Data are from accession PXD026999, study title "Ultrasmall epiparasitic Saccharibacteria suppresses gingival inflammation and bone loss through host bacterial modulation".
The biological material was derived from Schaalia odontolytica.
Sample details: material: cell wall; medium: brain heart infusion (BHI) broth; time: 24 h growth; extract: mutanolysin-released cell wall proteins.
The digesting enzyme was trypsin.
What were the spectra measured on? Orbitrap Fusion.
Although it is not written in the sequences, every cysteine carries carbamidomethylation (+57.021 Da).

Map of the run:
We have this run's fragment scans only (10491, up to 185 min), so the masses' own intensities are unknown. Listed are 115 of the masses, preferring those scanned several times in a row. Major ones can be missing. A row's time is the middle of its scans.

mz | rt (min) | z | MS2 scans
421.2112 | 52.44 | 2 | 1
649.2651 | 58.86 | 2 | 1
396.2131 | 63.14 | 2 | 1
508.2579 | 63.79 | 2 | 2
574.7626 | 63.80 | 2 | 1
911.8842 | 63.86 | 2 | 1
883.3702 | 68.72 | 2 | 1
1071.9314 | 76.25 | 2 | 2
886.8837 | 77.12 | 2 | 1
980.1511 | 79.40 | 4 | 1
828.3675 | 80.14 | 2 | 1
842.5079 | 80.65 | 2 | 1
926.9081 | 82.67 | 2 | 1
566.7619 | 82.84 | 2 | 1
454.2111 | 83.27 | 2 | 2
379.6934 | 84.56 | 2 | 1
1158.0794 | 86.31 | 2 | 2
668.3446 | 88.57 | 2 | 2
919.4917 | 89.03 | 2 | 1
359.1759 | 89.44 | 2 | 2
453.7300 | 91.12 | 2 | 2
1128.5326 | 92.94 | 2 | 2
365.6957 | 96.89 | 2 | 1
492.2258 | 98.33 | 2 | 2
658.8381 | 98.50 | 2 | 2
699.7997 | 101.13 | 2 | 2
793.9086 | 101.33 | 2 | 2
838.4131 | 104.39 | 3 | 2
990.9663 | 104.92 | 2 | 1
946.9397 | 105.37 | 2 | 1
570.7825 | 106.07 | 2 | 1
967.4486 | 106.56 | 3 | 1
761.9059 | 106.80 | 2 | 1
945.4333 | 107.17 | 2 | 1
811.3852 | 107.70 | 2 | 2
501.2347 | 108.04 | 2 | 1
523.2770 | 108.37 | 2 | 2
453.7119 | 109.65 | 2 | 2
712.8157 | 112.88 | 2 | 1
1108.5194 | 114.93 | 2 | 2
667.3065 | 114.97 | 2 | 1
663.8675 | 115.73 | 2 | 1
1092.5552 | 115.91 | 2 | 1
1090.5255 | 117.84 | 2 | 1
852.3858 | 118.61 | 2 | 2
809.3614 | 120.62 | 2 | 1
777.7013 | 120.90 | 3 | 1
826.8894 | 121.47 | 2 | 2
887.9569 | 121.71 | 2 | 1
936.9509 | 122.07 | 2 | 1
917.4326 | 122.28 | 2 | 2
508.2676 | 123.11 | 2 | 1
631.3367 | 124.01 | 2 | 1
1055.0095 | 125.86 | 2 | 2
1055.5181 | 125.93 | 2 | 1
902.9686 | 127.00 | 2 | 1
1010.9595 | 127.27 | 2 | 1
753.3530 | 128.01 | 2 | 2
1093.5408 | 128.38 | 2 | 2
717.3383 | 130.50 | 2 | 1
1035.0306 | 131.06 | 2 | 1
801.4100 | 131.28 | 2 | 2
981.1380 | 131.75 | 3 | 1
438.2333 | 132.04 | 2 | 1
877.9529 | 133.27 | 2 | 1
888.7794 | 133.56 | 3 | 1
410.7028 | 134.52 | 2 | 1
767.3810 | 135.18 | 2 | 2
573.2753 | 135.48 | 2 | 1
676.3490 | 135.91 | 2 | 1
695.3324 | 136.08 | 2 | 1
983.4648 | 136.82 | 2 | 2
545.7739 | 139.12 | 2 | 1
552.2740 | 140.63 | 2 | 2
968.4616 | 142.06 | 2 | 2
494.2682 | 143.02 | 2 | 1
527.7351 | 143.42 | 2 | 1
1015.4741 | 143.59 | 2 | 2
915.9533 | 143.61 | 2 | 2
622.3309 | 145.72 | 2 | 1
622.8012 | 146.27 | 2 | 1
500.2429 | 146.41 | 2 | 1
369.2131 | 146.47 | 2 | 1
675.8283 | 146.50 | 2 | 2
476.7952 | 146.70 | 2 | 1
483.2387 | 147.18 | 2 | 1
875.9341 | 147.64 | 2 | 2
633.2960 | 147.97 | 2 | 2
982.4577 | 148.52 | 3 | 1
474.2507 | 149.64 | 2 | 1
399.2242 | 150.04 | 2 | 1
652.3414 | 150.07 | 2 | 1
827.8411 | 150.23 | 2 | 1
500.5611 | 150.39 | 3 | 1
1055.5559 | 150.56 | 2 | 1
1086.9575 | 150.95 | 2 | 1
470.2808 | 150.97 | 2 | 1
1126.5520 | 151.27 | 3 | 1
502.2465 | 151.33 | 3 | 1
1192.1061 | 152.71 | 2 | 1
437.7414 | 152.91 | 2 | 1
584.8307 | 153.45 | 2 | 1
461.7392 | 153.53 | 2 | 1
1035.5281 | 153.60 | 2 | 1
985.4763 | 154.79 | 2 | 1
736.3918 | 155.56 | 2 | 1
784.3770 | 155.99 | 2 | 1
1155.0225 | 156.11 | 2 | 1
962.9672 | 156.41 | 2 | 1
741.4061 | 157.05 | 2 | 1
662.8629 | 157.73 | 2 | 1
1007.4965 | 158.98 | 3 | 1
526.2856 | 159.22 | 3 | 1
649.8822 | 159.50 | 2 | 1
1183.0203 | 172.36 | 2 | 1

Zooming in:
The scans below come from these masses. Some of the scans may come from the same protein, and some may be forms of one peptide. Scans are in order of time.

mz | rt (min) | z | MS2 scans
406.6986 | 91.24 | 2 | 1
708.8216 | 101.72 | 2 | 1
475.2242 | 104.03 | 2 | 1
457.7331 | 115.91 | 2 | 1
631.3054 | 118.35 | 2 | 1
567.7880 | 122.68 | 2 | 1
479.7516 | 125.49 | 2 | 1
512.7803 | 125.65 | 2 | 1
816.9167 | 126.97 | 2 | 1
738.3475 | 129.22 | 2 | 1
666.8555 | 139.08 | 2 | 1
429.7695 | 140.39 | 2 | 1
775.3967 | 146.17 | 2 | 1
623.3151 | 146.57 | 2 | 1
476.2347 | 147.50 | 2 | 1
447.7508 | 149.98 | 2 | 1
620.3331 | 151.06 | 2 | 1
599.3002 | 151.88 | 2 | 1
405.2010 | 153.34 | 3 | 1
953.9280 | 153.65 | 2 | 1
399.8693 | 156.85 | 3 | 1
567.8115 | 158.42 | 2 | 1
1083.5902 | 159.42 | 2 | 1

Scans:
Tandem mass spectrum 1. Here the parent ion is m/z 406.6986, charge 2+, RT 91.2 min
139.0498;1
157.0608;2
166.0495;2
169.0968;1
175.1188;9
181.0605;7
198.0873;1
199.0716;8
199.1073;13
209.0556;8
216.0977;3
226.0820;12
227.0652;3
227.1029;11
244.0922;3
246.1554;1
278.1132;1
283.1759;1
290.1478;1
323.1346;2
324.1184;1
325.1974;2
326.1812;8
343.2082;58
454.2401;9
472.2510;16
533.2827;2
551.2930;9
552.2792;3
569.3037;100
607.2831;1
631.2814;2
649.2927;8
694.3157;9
Assigned peaks: 175.1188 = y1 +R, 246.1554 = y2 +A, 343.2082 = y3 +P, 472.2510 = y4 +E, 569.3037 = y5 +P, 244.0922 = b2 +EN, 325.1974 = y3-H2O, 326.1812 = y3-NH3, 454.2401 = y4-H2O, 551.2930 = y5-H2O, 552.2792 = y5-NH3, 226.0820 = b2-H2O, 227.0652 = b2-NH3, 323.1346 = b3-H2O, 324.1184 = b3-NH3, 216.0977 = a2, 169.0968 = int PA, 199.1073 = int PE-CO, 227.1029 = int PE
Peptide matches:
1) ENPEPAR | 0.99
From: Serine--tRNA ligase (serS, A0A0V8RYT6)

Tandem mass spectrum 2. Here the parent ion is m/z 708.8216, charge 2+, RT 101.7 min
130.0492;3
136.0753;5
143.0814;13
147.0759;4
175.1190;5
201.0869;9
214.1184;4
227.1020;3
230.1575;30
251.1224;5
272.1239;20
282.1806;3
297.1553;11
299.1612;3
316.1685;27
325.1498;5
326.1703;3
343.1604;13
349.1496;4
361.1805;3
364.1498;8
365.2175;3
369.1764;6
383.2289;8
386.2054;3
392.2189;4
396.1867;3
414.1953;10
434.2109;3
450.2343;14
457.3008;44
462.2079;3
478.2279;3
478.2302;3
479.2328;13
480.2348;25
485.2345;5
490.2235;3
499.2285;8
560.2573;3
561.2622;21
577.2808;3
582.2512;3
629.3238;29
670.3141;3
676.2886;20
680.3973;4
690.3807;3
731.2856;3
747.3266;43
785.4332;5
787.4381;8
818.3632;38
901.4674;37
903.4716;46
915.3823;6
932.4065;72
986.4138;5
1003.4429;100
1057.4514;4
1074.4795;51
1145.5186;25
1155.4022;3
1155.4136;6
Assigned peaks: 175.1190 = y1 +R, 361.1805 = y3 +AD, 490.2235 = y4 +E, 561.2622 = y5 +A, 676.2886 = y6 +D, 747.3266 = y7 +A, 818.3632 = y8 +A, 932.4065 = y9 +N, 1003.4429 = y10 +A, 1074.4795 = y11 +A, 1145.5186 = y12 +A, 143.0814 = b2 +AA, 272.1239 = b3 +E, 343.1604 = b4 +A, 414.1953 = b5 +A, 485.2345 = b6 +A, 670.3141 = b8 +NA, 915.3823 = y9-NH3, 986.4138 = y10-NH3, 1057.4514 = y11-NH3, 325.1498 = b4-H2O, 396.1867 = b5-H2O, 582.2512 = b7-NH3, 386.2054 = a5, 201.0869 = int AE, 214.1184 = int AAA
Peptide matches:
1) AAEAAANAADAEADR | 0.99
From: Serine--tRNA ligase (serS, A0A0V8RYT6)

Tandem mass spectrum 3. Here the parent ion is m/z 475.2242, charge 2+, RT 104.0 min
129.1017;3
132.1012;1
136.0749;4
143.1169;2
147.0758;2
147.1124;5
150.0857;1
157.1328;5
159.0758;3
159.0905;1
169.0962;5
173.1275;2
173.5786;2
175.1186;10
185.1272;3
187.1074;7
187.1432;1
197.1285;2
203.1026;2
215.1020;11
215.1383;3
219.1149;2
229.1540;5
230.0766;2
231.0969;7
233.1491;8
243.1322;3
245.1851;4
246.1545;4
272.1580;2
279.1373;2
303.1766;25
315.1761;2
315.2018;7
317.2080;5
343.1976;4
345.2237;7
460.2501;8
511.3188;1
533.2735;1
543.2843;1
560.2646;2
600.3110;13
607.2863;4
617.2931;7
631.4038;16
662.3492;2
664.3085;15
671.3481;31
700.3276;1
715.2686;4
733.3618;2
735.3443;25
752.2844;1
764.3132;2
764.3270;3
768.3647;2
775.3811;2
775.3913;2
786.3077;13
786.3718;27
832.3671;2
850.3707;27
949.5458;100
Assigned peaks: 175.1186 = y1 +R, 246.1545 = y2 +A, 345.2237 = y3 +V, 460.2501 = y4 +D, 607.2863 = y5 +M(ox), 664.3085 = y6 +G, 735.3443 = y7 +A, 850.3707 = y8 +D, 215.1020 = b2 +VD, 543.2843 = y5-CH4SO, 600.3110 = y6-CH4SO, 671.3481 = y7-CH4SO, 786.3718 = y8-CH4SO, 832.3671 = y8-H2O, 187.1074 = a2
Peptide matches:
1) VDAGM(ox)DVAR | 0.99
From: Pyruvate kinase (pyk, A0A2I1I2S7)

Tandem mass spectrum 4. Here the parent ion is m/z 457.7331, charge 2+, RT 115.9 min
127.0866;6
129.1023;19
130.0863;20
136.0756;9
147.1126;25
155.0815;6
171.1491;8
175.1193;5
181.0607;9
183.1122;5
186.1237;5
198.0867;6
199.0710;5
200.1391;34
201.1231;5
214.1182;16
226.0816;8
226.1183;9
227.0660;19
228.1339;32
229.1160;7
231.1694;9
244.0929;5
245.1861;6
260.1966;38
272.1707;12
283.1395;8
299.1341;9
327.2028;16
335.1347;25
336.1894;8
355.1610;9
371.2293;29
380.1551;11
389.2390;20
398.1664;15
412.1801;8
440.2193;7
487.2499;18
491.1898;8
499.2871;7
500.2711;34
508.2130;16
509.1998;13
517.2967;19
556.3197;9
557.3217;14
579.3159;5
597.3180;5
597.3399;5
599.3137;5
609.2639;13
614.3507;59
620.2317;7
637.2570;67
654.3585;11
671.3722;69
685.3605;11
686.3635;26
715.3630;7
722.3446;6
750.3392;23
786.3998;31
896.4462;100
Assigned peaks: 147.1126 = y1 +K, 260.1966 = y2 +L, 389.2390 = y3 +E, 517.2967 = y4 +Q, 614.3507 = y5 +P, 671.3722 = y6 +G, 336.1894 = y6²⁺, 786.3998 = y7 +D, 244.0929 = b2 +QD, 398.1664 = b4 +GP, 129.1023 = y1-H2O, 130.0863 = y1-NH3, 371.2293 = y3-H2O, 499.2871 = y4-H2O, 500.2711 = y4-NH3, 597.3180 = y5-NH3, 226.0816 = b2-H2O, 227.0660 = b2-NH3, 380.1551 = b4-H2O, 508.2130 = b5-H2O, 509.1998 = b5-NH3, 637.2570 = b6-H2O, 750.3392 = b7-H2O, 127.0866 = int GP-CO, 155.0815 = int GP, 226.1183 = int PQ, 283.1395 = int GPQ, 355.1610 = int PQE, 412.1801 = int GPQE
Peptide matches:
1) QDGPQELK | 0.99
From: Pyruvate kinase (pyk, A0A2I1I2S7)

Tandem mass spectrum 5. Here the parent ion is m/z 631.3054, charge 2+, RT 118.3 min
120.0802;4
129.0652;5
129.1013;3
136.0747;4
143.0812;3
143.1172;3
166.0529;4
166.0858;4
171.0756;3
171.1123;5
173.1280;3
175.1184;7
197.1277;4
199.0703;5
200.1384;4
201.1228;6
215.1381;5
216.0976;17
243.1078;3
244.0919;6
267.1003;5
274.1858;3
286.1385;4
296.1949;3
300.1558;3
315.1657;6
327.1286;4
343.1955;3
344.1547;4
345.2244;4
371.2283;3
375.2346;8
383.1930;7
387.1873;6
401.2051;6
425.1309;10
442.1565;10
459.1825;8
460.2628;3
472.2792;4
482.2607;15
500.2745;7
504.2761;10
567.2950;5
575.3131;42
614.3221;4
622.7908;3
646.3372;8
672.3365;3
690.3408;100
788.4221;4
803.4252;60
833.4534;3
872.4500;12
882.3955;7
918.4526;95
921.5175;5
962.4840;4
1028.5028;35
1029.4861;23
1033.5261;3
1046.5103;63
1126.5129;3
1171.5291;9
Assigned peaks: 175.1184 = y1 +R, 274.1858 = y2 +V, 375.2346 = y3 +T, 504.2761 = y4 +E, 575.3131 = y5 +A, 690.3408 = y6 +D, 803.4252 = y7 +I, 918.4526 = y8 +D, 1046.5103 = y9 +Q, 216.0976 = b2 +TN, 344.1547 = b3 +Q, 459.1825 = b4 +D, 672.3365 = y6-H2O, 1028.5028 = y9-H2O, 1029.4861 = y9-NH3, 199.0703 = b2-NH3, 327.1286 = b3-NH3, 442.1565 = b4-NH3, 622.7908 = precursor-NH3²⁺, 173.1280 = int TV-CO, 201.1228 = int TV, 243.1078 = int NQ, 244.0919 = int QD, 300.1558 = int IDA, 401.2051 = int AETV
Peptide matches:
1) TNQDIDAETVR | 0.99
From: Uncharacterized protein (APY09_00860, A0A0V8RY31)

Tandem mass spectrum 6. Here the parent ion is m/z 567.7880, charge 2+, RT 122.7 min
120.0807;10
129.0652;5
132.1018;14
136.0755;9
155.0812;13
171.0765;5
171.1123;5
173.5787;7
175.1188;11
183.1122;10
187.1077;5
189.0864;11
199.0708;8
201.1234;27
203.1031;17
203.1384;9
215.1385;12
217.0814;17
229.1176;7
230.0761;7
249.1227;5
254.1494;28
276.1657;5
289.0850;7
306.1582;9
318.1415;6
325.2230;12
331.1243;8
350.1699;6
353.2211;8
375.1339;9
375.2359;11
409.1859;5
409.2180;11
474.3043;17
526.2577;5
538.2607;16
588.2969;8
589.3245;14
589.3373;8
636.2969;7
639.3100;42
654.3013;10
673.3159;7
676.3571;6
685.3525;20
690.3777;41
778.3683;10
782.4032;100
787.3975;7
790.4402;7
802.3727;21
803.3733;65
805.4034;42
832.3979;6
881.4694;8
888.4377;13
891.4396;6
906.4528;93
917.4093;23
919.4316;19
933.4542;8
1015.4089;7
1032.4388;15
Assigned peaks: 175.1188 = y1 +R, 276.1657 = y2 +T, 375.2359 = y3 +V, 474.3043 = y4 +V, 589.3245 = y5 +D, 690.3777 = y6 +T, 805.4034 = y7 +D, 906.4528 = y8 +T, 229.1176 = b2 +EV, 787.3975 = y7-H2O, 888.4377 = y8-H2O, 201.1234 = a2
Peptide matches:
1) EVTDTDVVTR | 0.99
From: Pyruvate kinase (pyk, A0A2I1I2S7)

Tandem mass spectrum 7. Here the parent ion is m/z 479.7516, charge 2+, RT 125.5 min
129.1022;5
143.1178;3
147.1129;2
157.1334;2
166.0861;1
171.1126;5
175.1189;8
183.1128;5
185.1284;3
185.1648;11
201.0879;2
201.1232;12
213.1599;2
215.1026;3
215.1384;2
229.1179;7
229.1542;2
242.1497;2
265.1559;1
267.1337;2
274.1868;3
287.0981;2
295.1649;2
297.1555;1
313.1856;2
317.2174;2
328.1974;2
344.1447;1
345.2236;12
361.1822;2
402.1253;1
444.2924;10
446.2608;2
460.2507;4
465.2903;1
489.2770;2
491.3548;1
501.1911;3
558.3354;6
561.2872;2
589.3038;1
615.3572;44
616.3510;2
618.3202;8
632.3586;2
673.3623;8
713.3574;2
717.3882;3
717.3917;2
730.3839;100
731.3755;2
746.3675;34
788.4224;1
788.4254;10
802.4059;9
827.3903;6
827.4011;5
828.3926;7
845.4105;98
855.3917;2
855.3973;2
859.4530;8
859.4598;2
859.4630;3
Assigned peaks: 175.1189 = y1 +R, 274.1868 = y2 +V, 345.2236 = y3 +A, 444.2924 = y4 +V, 558.3354 = y5 +N, 615.3572 = y6 +G, 730.3839 = y7 +D, 845.4105 = y8 +D, 229.1179 = b2 +ID, 344.1447 = b3 +D, 328.1974 = y3-NH3, 713.3574 = y7-NH3, 827.4011 = y8-H2O, 201.1232 = a2, 143.1178 = int VA-CO, 171.1126 = int VA, 287.0981 = int DGN, 402.1253 = int DDGN
Peptide matches:
1) IDDGNVAVR | 0.99
From: Pyruvate kinase (pyk, A0A2I1I2S7)

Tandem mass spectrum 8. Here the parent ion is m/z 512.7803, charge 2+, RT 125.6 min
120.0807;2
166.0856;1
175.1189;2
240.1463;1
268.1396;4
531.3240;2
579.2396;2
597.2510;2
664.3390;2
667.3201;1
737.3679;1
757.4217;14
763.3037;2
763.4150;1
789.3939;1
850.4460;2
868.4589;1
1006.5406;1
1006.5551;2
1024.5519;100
Assigned peaks: 175.1189 = y1 +R, 531.3240 = y5, 757.4217 = y7 +PE, 268.1396 = b2 +(pyro)-QR, 664.3390 = b6, 763.4150 = b7 +V, 850.4460 = b8 +S, 240.1463 = a2, 1024.5519 = precursor
Peptide matches:
1) (pyro)-QRPEAVVSR | 0.99
From: Uncharacterized protein (APY09_00860, A0A0V8RY31)

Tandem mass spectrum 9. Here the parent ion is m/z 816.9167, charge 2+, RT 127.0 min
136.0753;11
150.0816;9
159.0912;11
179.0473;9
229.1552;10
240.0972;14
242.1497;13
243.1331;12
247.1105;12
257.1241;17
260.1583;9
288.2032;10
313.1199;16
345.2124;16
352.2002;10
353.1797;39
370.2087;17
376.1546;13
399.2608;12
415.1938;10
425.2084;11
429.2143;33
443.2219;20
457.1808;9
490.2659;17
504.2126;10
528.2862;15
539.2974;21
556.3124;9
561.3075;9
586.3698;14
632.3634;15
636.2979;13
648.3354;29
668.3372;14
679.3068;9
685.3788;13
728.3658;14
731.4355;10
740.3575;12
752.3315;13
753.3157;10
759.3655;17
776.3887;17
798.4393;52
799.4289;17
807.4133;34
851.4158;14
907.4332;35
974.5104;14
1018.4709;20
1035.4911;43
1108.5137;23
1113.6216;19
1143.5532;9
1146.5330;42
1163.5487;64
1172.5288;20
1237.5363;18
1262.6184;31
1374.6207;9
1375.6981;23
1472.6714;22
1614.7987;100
Assigned peaks: 490.2659 = y5, 561.3075 = y6 +A, 648.3354 = y7 +S, 776.3887 = y8 +Q, 907.4332 = y9 +M, 1035.4911 = y10 +Q, 1163.5487 = y11 +Q, 1262.6184 = y12 +V, 1375.6981 = y13 +L, 257.1241 = b2 +QQ, 370.2087 = b3 +L, 759.3655 = y8-NH3, 1018.4709 = y10-NH3, 1146.5330 = y11-NH3, 240.0972 = b2-NH3, 352.2002 = b3-H2O, 353.1797 = b3-NH3, 807.4133 = precursor-H2O²⁺
Peptide matches:
1) QQLVQQMQSASGAQK at M+1 | 0.99
From: Lipoprotein (APY09_04215, A0A0V8RZR5)

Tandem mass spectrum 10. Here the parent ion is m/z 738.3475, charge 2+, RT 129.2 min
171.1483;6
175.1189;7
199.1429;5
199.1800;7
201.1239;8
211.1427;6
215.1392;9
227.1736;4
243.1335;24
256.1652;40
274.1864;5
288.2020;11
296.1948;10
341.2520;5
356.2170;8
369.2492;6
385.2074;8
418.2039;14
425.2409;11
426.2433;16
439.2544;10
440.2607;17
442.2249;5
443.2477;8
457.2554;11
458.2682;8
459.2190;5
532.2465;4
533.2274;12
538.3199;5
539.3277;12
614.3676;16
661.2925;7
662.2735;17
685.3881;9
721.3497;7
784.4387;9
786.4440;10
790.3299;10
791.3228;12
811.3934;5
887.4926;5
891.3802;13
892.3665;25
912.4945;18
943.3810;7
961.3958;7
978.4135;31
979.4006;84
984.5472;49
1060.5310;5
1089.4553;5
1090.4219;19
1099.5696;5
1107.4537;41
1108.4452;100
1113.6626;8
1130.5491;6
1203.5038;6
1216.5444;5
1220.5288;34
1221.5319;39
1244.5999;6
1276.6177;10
Assigned peaks: 175.1189 = y1 +R, 418.2039 = y4 +GGE, 532.2465 = y5 +N, 661.2925 = y6 +E, 790.3299 = y7 +E, 891.3802 = y8 +T, 978.4135 = y9 +S, 1107.4537 = y10 +E, 1220.5288 = y11 +I, 256.1652 = b3 +AAI, 369.2492 = b4 +I, 1090.4219 = y10-NH3, 1203.5038 = y11-NH3, 341.2520 = a4, 356.2170 = int IIE, 443.2477 = int IIES, 1221.5319 = y11 iso1
Peptide matches:
1) AAIIESTEENGGER | 0.90
From: Pyruvate kinase (pyk, A0A2I1I2S7)

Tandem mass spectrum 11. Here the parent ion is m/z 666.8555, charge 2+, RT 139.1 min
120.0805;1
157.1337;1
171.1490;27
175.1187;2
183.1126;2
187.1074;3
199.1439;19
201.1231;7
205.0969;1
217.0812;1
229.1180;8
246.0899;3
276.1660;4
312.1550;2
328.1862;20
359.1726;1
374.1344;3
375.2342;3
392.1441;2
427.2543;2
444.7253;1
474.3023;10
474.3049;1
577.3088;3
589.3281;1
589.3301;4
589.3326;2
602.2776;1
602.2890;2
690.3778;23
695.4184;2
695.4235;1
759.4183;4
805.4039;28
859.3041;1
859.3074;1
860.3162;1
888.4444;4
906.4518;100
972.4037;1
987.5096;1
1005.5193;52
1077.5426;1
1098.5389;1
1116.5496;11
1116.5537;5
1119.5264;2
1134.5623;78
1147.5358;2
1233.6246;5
Compared with scan 6, this peptide measures about 198.13 Da heavier. Recurring here: that scan's y1, y2, y3, y4, y5, y6, y7 and y8. Shifted by that mass: that scan's b2 to 427.2543 (b4 here).
Assigned peaks: 175.1187 = y1 +R, 276.1660 = y2 +T, 375.2342 = y3 +V, 474.3023 = y4 +V, 589.3301 = y5 +D, 690.3778 = y6 +T, 805.4039 = y7 +D, 906.4518 = y8 +T, 1005.5193 = y9 +V, 1134.5623 = y10 +E, 1233.6246 = y11 +V, 199.1439 = b2 +VV, 328.1862 = b3 +E, 427.2543 = b4 +V, 888.4444 = y8-H2O, 444.7253 = y8-H2O²⁺, 987.5096 = y9-H2O, 1116.5537 = y10-H2O, 171.1490 = a2, 183.1126 = int VT-H2O, 201.1231 = int VT, 217.0812 = int TD, 229.1180 = int VE
Peptide matches:
1) VVEVTDTDVVTR | 0.99
From: Pyruvate kinase (pyk, A0A2I1I2S7)

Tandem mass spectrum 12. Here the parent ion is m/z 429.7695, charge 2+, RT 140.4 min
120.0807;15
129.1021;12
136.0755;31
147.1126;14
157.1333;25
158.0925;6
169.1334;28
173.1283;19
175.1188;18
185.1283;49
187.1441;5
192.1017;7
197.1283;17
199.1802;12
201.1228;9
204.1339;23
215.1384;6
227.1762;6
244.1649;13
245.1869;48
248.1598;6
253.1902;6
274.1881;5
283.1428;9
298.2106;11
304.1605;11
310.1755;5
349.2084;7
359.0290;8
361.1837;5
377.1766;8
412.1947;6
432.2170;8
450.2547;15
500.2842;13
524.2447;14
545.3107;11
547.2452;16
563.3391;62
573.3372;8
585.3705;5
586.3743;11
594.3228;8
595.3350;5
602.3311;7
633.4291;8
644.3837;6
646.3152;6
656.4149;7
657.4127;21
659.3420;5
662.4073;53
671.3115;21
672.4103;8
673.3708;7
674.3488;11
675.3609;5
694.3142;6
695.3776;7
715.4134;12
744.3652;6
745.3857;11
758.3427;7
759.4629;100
Assigned peaks: 147.1126 = y1 +K, 248.1598 = y2 +T, 349.2084 = y3 +T, 450.2547 = y4 +T, 563.3391 = y5 +L, 662.4073 = y6 +V, 759.4629 = y7 +P, 197.1283 = b2 +VP, 129.1021 = y1-H2O, 169.1334 = a2
Peptide matches:
1) VPVLTTTK | 0.99
From: Uncharacterized protein (APY09_00860, A0A0V8RY31)

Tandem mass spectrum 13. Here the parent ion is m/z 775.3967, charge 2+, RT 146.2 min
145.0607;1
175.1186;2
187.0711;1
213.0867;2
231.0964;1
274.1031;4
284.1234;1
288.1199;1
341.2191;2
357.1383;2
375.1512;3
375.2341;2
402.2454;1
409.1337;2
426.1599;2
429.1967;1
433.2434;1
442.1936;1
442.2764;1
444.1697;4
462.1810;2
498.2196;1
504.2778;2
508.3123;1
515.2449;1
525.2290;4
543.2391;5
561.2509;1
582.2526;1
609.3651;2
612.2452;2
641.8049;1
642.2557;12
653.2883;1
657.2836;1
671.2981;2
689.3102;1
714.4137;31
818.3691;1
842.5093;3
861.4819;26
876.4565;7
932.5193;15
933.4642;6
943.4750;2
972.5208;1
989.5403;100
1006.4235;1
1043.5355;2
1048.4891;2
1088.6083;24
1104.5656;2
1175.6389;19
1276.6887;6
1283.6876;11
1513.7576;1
Assigned peaks: 175.1186 = y1 +R, 375.2341 = y3 +TV, 504.2778 = y4 +E, 714.4137 = y6 +PI, 861.4819 = y7 +F, 932.5193 = y8 +A, 989.5403 = y9 +G, 1088.6083 = y10 +V, 1175.6389 = y11 +S, 1276.6887 = y12 +T, 145.0607 = b2 +SG, 274.1031 = b3 +E, 375.1512 = b4 +T, 462.1810 = b5 +S, 561.2509 = b6 +V, 689.3102 = b8 +GA, 972.5208 = y9-NH3, 357.1383 = b4-H2O, 444.1697 = b5-H2O, 543.2391 = b6-H2O, 671.2981 = b8-H2O, 818.3691 = b9-H2O, 187.0711 = int GE, 213.0867 = int ET-H2O, 231.0964 = int ET, 288.1199 = int GET
Peptide matches:
1) SGETSVGAFPIETVR | 0.99
From: Pyruvate kinase (pyk, A0A2I1I2S7)

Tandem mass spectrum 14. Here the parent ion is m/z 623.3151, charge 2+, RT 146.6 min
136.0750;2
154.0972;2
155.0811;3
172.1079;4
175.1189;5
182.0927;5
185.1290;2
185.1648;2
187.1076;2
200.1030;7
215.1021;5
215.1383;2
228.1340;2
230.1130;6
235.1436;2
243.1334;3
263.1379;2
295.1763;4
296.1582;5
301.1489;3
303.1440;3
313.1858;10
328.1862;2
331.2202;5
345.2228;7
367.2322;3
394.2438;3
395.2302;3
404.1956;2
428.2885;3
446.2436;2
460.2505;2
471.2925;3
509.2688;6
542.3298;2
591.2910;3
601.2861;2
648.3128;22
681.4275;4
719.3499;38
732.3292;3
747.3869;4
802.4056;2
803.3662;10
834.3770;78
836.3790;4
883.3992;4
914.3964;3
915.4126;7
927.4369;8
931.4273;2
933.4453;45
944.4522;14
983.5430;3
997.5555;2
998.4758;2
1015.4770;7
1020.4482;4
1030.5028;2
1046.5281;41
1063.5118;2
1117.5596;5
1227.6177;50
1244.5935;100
Relative to scan 3, this peptide measures about 296.18 Da heavier. Recurring here: that scan's y1, y3 and y4.
Assigned peaks: 175.1189 = y1 +R, 345.2228 = y3 +VA, 460.2505 = y4 +D, 591.2910 = y5 +M, 648.3128 = y6 +G, 719.3499 = y7 +A, 834.3770 = y8 +D, 933.4453 = y9 +V, 1046.5281 = y10 +L, 1117.5596 = y11 +A, 200.1030 = b2 +QA, 313.1858 = b3 +L, 182.0927 = b2-H2O, 295.1763 = b3-H2O, 296.1582 = b3-NH3, 394.2438 = b4-H2O, 395.2302 = b4-NH3, 509.2688 = b5-H2O, 883.3992 = b9-H2O, 172.1079 = a2, 185.1290 = int AL, 187.1076 = int VD-CO, 215.1021 = int VD, 328.1862 = int LVD
Peptide matches:
1) QALVDAGMDVAR | 0.99
From: Pyruvate kinase (pyk, A0A2I1I2S7)

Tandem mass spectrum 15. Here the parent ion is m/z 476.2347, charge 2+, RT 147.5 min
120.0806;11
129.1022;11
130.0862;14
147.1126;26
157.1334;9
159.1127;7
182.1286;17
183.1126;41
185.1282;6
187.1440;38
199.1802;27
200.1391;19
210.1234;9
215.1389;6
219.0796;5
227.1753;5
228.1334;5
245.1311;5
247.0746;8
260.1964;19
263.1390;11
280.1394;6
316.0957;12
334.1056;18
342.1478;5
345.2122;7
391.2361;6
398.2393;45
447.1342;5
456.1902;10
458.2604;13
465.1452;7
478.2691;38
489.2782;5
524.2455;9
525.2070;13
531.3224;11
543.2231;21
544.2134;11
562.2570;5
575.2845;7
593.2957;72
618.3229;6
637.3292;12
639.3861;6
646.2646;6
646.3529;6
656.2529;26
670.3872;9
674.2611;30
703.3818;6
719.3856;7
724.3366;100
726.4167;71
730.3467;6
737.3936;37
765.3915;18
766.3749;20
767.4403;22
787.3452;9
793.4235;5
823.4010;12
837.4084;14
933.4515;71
Assigned peaks: 147.1126 = y1 +K, 260.1964 = y2 +I, 391.2361 = y3 +M, 478.2691 = y4 +S, 593.2957 = y5 +D, 724.3366 = y6 +M, 823.4010 = y7 +V, 228.1334 = b2 +QV, 129.1022 = y1-H2O, 130.0862 = y1-NH3, 575.2845 = y5-H2O, 210.1234 = b2-H2O, 342.1478 = b3-NH3, 456.1902 = b4-H2O, 543.2231 = b5-H2O, 674.2611 = b6-H2O, 787.3452 = b7-H2O, 200.1391 = a2, 316.0957 = int MDS-H2O, 334.1056 = int MDS, 465.1452 = int MDSM
Peptide matches:
1) QVMDSMIK | 0.99
From: Pyruvate kinase (pyk, A0A2I1I2S7)

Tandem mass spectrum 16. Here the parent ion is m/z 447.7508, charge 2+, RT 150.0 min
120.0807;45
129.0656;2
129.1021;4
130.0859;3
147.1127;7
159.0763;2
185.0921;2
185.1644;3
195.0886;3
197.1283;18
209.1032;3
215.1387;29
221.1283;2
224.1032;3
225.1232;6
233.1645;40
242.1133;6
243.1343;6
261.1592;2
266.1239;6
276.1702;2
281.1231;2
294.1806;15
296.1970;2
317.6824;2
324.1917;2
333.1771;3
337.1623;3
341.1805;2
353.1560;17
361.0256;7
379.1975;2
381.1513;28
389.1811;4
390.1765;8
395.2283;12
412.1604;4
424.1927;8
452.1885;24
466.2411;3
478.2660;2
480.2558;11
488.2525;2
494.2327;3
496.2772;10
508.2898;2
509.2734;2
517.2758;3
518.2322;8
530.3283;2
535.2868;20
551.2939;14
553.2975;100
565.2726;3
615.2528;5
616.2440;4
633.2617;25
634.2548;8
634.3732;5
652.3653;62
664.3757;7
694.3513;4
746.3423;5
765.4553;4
Assigned peaks: 147.1127 = y1 +K, 294.1806 = y2 +F, 395.2283 = y3 +T, 496.2772 = y4 +T, 553.2975 = y5 +G, 652.3653 = y6 +V, 765.4553 = y7 +L, 243.1343 = b2 +EL, 129.1021 = y1-H2O, 130.0859 = y1-NH3, 276.1702 = y2-H2O, 478.2660 = y4-H2O, 535.2868 = y5-H2O, 317.6824 = y6-H2O²⁺, 225.1232 = b2-H2O, 324.1917 = b3-H2O, 215.1387 = a2, 159.0763 = int GT, 120.0807 = imm F
Peptide matches:
1) ELVGTTFK | 0.99
From: Pyruvate kinase (pyk, A0A2I1I2S7)

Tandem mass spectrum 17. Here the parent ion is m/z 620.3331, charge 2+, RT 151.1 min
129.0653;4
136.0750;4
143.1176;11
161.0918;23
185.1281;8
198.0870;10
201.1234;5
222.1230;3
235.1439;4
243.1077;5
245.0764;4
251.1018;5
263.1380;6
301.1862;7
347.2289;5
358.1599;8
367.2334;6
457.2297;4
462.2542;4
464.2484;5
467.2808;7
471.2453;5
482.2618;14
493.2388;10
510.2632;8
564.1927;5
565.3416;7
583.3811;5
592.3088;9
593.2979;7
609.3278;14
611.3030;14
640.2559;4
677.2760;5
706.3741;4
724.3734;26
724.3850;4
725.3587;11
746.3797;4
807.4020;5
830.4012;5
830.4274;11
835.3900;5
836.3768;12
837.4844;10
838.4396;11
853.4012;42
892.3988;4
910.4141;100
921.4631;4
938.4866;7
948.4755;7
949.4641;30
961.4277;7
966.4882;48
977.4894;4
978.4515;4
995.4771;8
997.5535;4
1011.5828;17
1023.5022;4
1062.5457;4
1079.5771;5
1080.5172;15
Assigned peaks: 161.0918 = y2 +AA, 997.5535 = y10, 129.0653 = b2 +GA, 243.1077 = b3 +N, 510.2632 = b6 +PGL, 609.3278 = b7 +V, 853.4012 = b9 +DE, 966.4882 = b10 +I, 1079.5771 = b11 +I, 493.2388 = b6-NH3, 592.3088 = b7-NH3, 835.3900 = b9-H2O, 836.3768 = b9-NH3, 948.4755 = b10-H2O, 949.4641 = b10-NH3, 1062.5457 = b11-NH3, 938.4866 = a10, 358.1599 = int DEI, 367.2334 = int PGLV, 457.2297 = int LVDE, 471.2453 = int DEII, 482.2618 = int PGLVD, 611.3030 = int PGLVDE
Peptide matches:
1) GANPGLVDEIIAA | 0.99
From: Serine--tRNA ligase (serS, A0A0V8RYT6)

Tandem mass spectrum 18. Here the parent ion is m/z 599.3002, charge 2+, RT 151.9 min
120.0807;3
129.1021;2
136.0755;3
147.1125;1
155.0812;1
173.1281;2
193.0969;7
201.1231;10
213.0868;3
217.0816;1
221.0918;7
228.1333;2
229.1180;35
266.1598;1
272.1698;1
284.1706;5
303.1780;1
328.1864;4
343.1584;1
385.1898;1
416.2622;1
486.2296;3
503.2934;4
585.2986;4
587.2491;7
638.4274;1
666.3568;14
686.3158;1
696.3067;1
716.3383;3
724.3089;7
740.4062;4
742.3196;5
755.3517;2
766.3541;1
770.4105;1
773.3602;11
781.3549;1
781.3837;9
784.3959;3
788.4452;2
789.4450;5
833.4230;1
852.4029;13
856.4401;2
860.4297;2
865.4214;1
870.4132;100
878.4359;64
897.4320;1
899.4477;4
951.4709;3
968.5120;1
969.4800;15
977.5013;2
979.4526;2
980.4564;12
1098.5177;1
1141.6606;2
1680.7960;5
Assigned peaks: 147.1125 = y1 +K, 284.1706 = y2 +H, 486.2296 = y4 +SD, 585.2986 = y5 +V, 716.3383 = y6 +M, 773.3602 = y7 +G, 870.4132 = y8 +P, 969.4800 = y9 +V, 1098.5177 = y10 +E, 229.1180 = b2 +VE, 328.1864 = b3 +V, 129.1021 = y1-H2O, 266.1598 = y2-H2O, 755.3517 = y7-H2O, 852.4029 = y8-H2O, 951.4709 = y9-H2O, 781.3837 = b8-H2O, 201.1231 = a2, 155.0812 = int PG, 385.1898 = int VPGM, 587.2491 = int PGMVSD
Peptide matches:
1) VEVPGMVSDHK | 0.99
From: Pyruvate kinase (pyk, A0A2I1I2S7)

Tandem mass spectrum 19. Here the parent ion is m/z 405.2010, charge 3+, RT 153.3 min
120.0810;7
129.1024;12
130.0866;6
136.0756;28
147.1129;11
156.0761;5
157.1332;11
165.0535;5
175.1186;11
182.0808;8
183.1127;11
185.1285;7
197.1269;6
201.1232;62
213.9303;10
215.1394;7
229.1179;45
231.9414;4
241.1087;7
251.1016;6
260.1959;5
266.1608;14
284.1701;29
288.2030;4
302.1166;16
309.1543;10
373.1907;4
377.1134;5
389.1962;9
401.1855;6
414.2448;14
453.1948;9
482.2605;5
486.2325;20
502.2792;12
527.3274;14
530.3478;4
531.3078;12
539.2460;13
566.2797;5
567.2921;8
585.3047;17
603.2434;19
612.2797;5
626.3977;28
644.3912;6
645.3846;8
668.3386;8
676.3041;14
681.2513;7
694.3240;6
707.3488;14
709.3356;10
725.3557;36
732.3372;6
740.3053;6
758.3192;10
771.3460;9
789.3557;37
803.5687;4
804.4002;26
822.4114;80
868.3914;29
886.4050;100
Against scan 18, this peptide measures about 16.00 Da heavier. Shared peaks include scan 18's b2, y1, y2, y4 and y5. Shifted by that mass: scan 18's y6 to 732.3372, y7 to 789.3557, y8 to 886.4050.
Assigned peaks: 147.1129 = y1 +K, 284.1701 = y2 +H, 486.2325 = y4 +SD, 585.3047 = y5 +V, 732.3372 = y6 +M(ox), 789.3557 = y7 +G, 886.4050 = y8 +P, 229.1179 = b2 +VE, 482.2605 = b5 +VPG, 129.1024 = y1-H2O, 130.0866 = y1-NH3, 266.1608 = y2-H2O, 567.2921 = y5-H2O, 668.3386 = y6-CH4SO, 725.3557 = y7-CH4SO, 771.3460 = y7-H2O, 822.4114 = y8-CH4SO, 868.3914 = y8-H2O, 201.1232 = a2, 302.1166 = int PGM(ox), 401.1855 = int VPGM(ox), 603.2434 = int PGM(ox)VSD
Peptide matches:
1) VEVPGM(ox)VSDHK | 0.99
From: Pyruvate kinase (pyk, A0A2I1I2S7)

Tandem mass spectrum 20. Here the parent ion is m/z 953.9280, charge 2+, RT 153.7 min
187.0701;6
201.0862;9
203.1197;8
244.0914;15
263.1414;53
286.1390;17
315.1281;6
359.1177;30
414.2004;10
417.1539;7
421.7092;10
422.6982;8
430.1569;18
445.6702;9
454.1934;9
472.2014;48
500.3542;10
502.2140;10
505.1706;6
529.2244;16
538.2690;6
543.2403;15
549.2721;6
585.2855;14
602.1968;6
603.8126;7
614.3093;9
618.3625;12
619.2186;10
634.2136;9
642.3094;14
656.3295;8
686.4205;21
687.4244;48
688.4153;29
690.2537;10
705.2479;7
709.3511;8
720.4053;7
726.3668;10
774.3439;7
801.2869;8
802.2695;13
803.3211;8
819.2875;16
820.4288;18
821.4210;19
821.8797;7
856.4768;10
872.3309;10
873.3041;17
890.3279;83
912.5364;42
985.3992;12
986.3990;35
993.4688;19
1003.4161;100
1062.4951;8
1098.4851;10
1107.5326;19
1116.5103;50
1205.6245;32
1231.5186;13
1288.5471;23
Assigned peaks: 263.1414 = y2 +ML, 201.0862 = b2 +AE, 634.2136 = b6, 705.2479 = b7 +A, 819.2875 = b8 +N, 890.3279 = b9 +A, 1003.4161 = b10 +I, 1116.5103 = b11 +L, 1231.5186 = b12 +D, 1288.5471 = b13 +G, 801.2869 = b8-H2O, 802.2695 = b8-NH3, 872.3309 = b9-H2O, 873.3041 = b9-NH3, 985.3992 = b10-H2O, 986.3990 = b10-NH3, 1098.4851 = b11-H2O, 187.0701 = int AD, 244.0914 = int DGA, 286.1390 = int LDG, 315.1281 = int GADA, 359.1177 = int DGAD, 417.1539 = int CANA
Peptide matches:
1) AEASDCANAILDGADAVML | 0.99
From: Pyruvate kinase (pyk, A0A2I1I2S7)

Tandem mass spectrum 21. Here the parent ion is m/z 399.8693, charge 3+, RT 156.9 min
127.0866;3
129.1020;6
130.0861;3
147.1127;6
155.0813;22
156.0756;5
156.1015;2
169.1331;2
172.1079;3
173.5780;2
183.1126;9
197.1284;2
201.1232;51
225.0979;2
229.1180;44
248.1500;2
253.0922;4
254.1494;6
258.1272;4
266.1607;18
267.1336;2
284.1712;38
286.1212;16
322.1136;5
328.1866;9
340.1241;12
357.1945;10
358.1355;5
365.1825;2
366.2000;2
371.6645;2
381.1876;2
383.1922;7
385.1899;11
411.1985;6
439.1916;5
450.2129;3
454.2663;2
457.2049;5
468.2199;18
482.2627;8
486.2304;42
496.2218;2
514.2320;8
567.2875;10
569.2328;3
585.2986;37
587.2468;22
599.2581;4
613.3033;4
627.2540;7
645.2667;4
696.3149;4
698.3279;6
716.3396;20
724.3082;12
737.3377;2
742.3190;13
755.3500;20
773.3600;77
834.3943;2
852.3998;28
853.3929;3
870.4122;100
The same neutral mass as scan 18, at another charge, but 5 min later. Shared peaks include that scan's b3, y1, y2, y4, y5, y6, y7 and y8.
Assigned peaks: 147.1127 = y1 +K, 284.1712 = y2 +H, 486.2304 = y4 +SD, 585.2986 = y5 +V, 716.3396 = y6 +M, 773.3600 = y7 +G, 870.4122 = y8 +P, 229.1180 = b2 +VE, 328.1866 = b3 +V, 482.2627 = b5 +PG, 613.3033 = b6 +M, 129.1020 = y1-H2O, 130.0861 = y1-NH3, 266.1607 = y2-H2O, 381.1876 = y3-H2O, 468.2199 = y4-H2O, 567.2875 = y5-H2O, 698.3279 = y6-H2O, 755.3500 = y7-H2O, 852.3998 = y8-H2O, 853.3929 = y8-NH3, 201.1232 = a2, 454.2663 = a5, 127.0866 = int PG-CO, 155.0813 = int PG, 169.1331 = int VP-CO, 197.1284 = int VP, 225.0979 = int DH-CO, 253.0922 = int DH, 254.1494 = int VPG, 286.1212 = int PGM, 322.1136 = int SDH-H2O, 340.1241 = int SDH, 383.1922 = int EVPG, 385.1899 = int VPGM, 439.1916 = int VSDH, 587.2468 = int PGMVSD
Peptide matches:
1) VEVPGMVSDHK | 0.99
From: Pyruvate kinase (pyk, A0A2I1I2S7)

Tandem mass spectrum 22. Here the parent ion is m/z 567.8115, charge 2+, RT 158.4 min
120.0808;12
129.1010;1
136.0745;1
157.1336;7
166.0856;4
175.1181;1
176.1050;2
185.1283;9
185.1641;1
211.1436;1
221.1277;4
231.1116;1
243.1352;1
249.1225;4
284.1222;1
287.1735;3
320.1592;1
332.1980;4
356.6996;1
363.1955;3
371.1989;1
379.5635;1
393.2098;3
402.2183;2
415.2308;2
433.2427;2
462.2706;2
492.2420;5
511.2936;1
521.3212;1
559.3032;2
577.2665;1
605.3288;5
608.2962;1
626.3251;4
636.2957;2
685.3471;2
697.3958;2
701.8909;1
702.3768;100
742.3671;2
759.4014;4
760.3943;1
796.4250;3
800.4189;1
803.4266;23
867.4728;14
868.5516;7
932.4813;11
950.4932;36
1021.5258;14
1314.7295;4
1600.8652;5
Assigned peaks: 175.1181 = y1 +R, 363.1955 = y3 +ST, 492.2420 = y4 +E, 605.3288 = y5 +L, 702.3768 = y6 +P, 803.4266 = y7 +T, 402.2183 = y7²⁺, 950.4932 = y8 +F, 1021.5258 = y9 +A, 185.1283 = b2 +LA, 332.1980 = b3 +F, 433.2427 = b4 +T, 685.3471 = y6-NH3, 393.2098 = y7-H2O²⁺, 932.4813 = y8-H2O, 415.2308 = b4-H2O, 157.1336 = a2, 559.3032 = precursor-NH3²⁺, 211.1436 = int PL, 221.1277 = int FT-CO, 231.1116 = int FT-H2O, 243.1352 = int LE, 249.1225 = int FT, 320.1592 = int AFT, 120.0808 = imm F
Peptide matches:
1) LAFTPLESTR | 0.99
From: Pyruvate kinase (pyk, A0A2I1I2S7)

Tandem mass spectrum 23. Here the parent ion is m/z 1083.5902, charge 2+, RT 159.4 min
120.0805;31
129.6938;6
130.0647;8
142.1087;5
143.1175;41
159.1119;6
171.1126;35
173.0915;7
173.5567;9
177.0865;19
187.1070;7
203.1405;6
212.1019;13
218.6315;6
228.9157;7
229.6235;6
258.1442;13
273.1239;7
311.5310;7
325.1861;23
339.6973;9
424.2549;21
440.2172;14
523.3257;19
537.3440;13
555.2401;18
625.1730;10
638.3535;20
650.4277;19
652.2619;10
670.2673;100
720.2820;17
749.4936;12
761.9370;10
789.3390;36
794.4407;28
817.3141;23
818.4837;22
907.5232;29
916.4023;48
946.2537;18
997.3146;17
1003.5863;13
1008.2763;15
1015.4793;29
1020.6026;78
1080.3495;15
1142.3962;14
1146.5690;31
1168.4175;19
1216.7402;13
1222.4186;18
Assigned peaks: 1146.5690 = y11, 650.4277 = b6, 749.4936 = b7 +V, 1020.6026 = b10 +DGV, 1216.7402 = b12 +PV, 1003.5863 = b10-NH3, 120.0805 = imm F
Peptide matches:
1) LLPNLVVDGVPVGGEDDFVVL | 0.60
From: Serine--tRNA ligase (serS, A0A0V8RYT6), if the peptide is right

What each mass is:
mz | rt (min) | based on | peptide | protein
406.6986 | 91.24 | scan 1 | ENPEPAR | serS
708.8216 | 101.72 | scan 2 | AAEAAANAADAEADR | serS
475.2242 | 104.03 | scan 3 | VDAGM(ox)DVAR | pyk
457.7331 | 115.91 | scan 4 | QDGPQELK | pyk
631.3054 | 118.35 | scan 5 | TNQDIDAETVR | Uncharacterized protein (A0A0V8RY31)
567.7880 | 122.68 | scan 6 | EVTDTDVVTR | pyk
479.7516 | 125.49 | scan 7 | IDDGNVAVR | pyk
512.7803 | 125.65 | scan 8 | (pyro)-QRPEAVVSR | Uncharacterized protein (A0A0V8RY31)
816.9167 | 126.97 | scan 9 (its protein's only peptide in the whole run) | QQLVQQMQSASGAQK at M+1 | Lipoprotein (A0A0V8RZR5) (rests on one peptide)
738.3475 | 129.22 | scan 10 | AAIIESTEENGGER | pyk
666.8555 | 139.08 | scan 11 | VVEVTDTDVVTR | pyk
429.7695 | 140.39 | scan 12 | VPVLTTTK | Uncharacterized protein (A0A0V8RY31)
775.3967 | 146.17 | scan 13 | SGETSVGAFPIETVR | pyk
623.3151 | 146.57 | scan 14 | QALVDAGMDVAR | pyk
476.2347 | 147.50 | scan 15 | QVMDSMIK | pyk
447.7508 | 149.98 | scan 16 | ELVGTTFK | pyk
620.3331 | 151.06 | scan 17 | GANPGLVDEIIAA | serS
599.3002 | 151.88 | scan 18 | VEVPGMVSDHK | pyk
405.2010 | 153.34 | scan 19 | VEVPGM(ox)VSDHK | pyk
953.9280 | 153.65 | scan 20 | AEASDCANAILDGADAVML | pyk
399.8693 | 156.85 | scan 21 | VEVPGMVSDHK | pyk
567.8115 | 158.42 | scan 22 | LAFTPLESTR | pyk
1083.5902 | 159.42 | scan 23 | LLPNLVVDGVPVGGEDDFVVL (uncertain) | serS, if the peptide is right

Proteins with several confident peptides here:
- Scans 1, 2 and 17: 3 peptides of Serine--tRNA ligase (serS, A0A0V8RYT6). These scans cover residues 9-15, 22-34 and 83-97 of its 425 residues. Scan 23 may belong here too.
- Scans 3, 4, 6, 7, 10, 11, 13, 14, 15, 16, 18, 19, 20, 21 and 22: 13 peptides of Pyruvate kinase (pyk, A0A2I1I2S7). These scans cover residues 21-32, 78-85, 102-109, 123-154, 276-283, 290-323, 326-339 and 393-402 of its 481 residues.
- Scans 5, 8 and 12: 3 peptides of Uncharacterized protein (APY09_00860, A0A0V8RY31). These scans cover residues 237-253 and 280-290 of its 310 residues.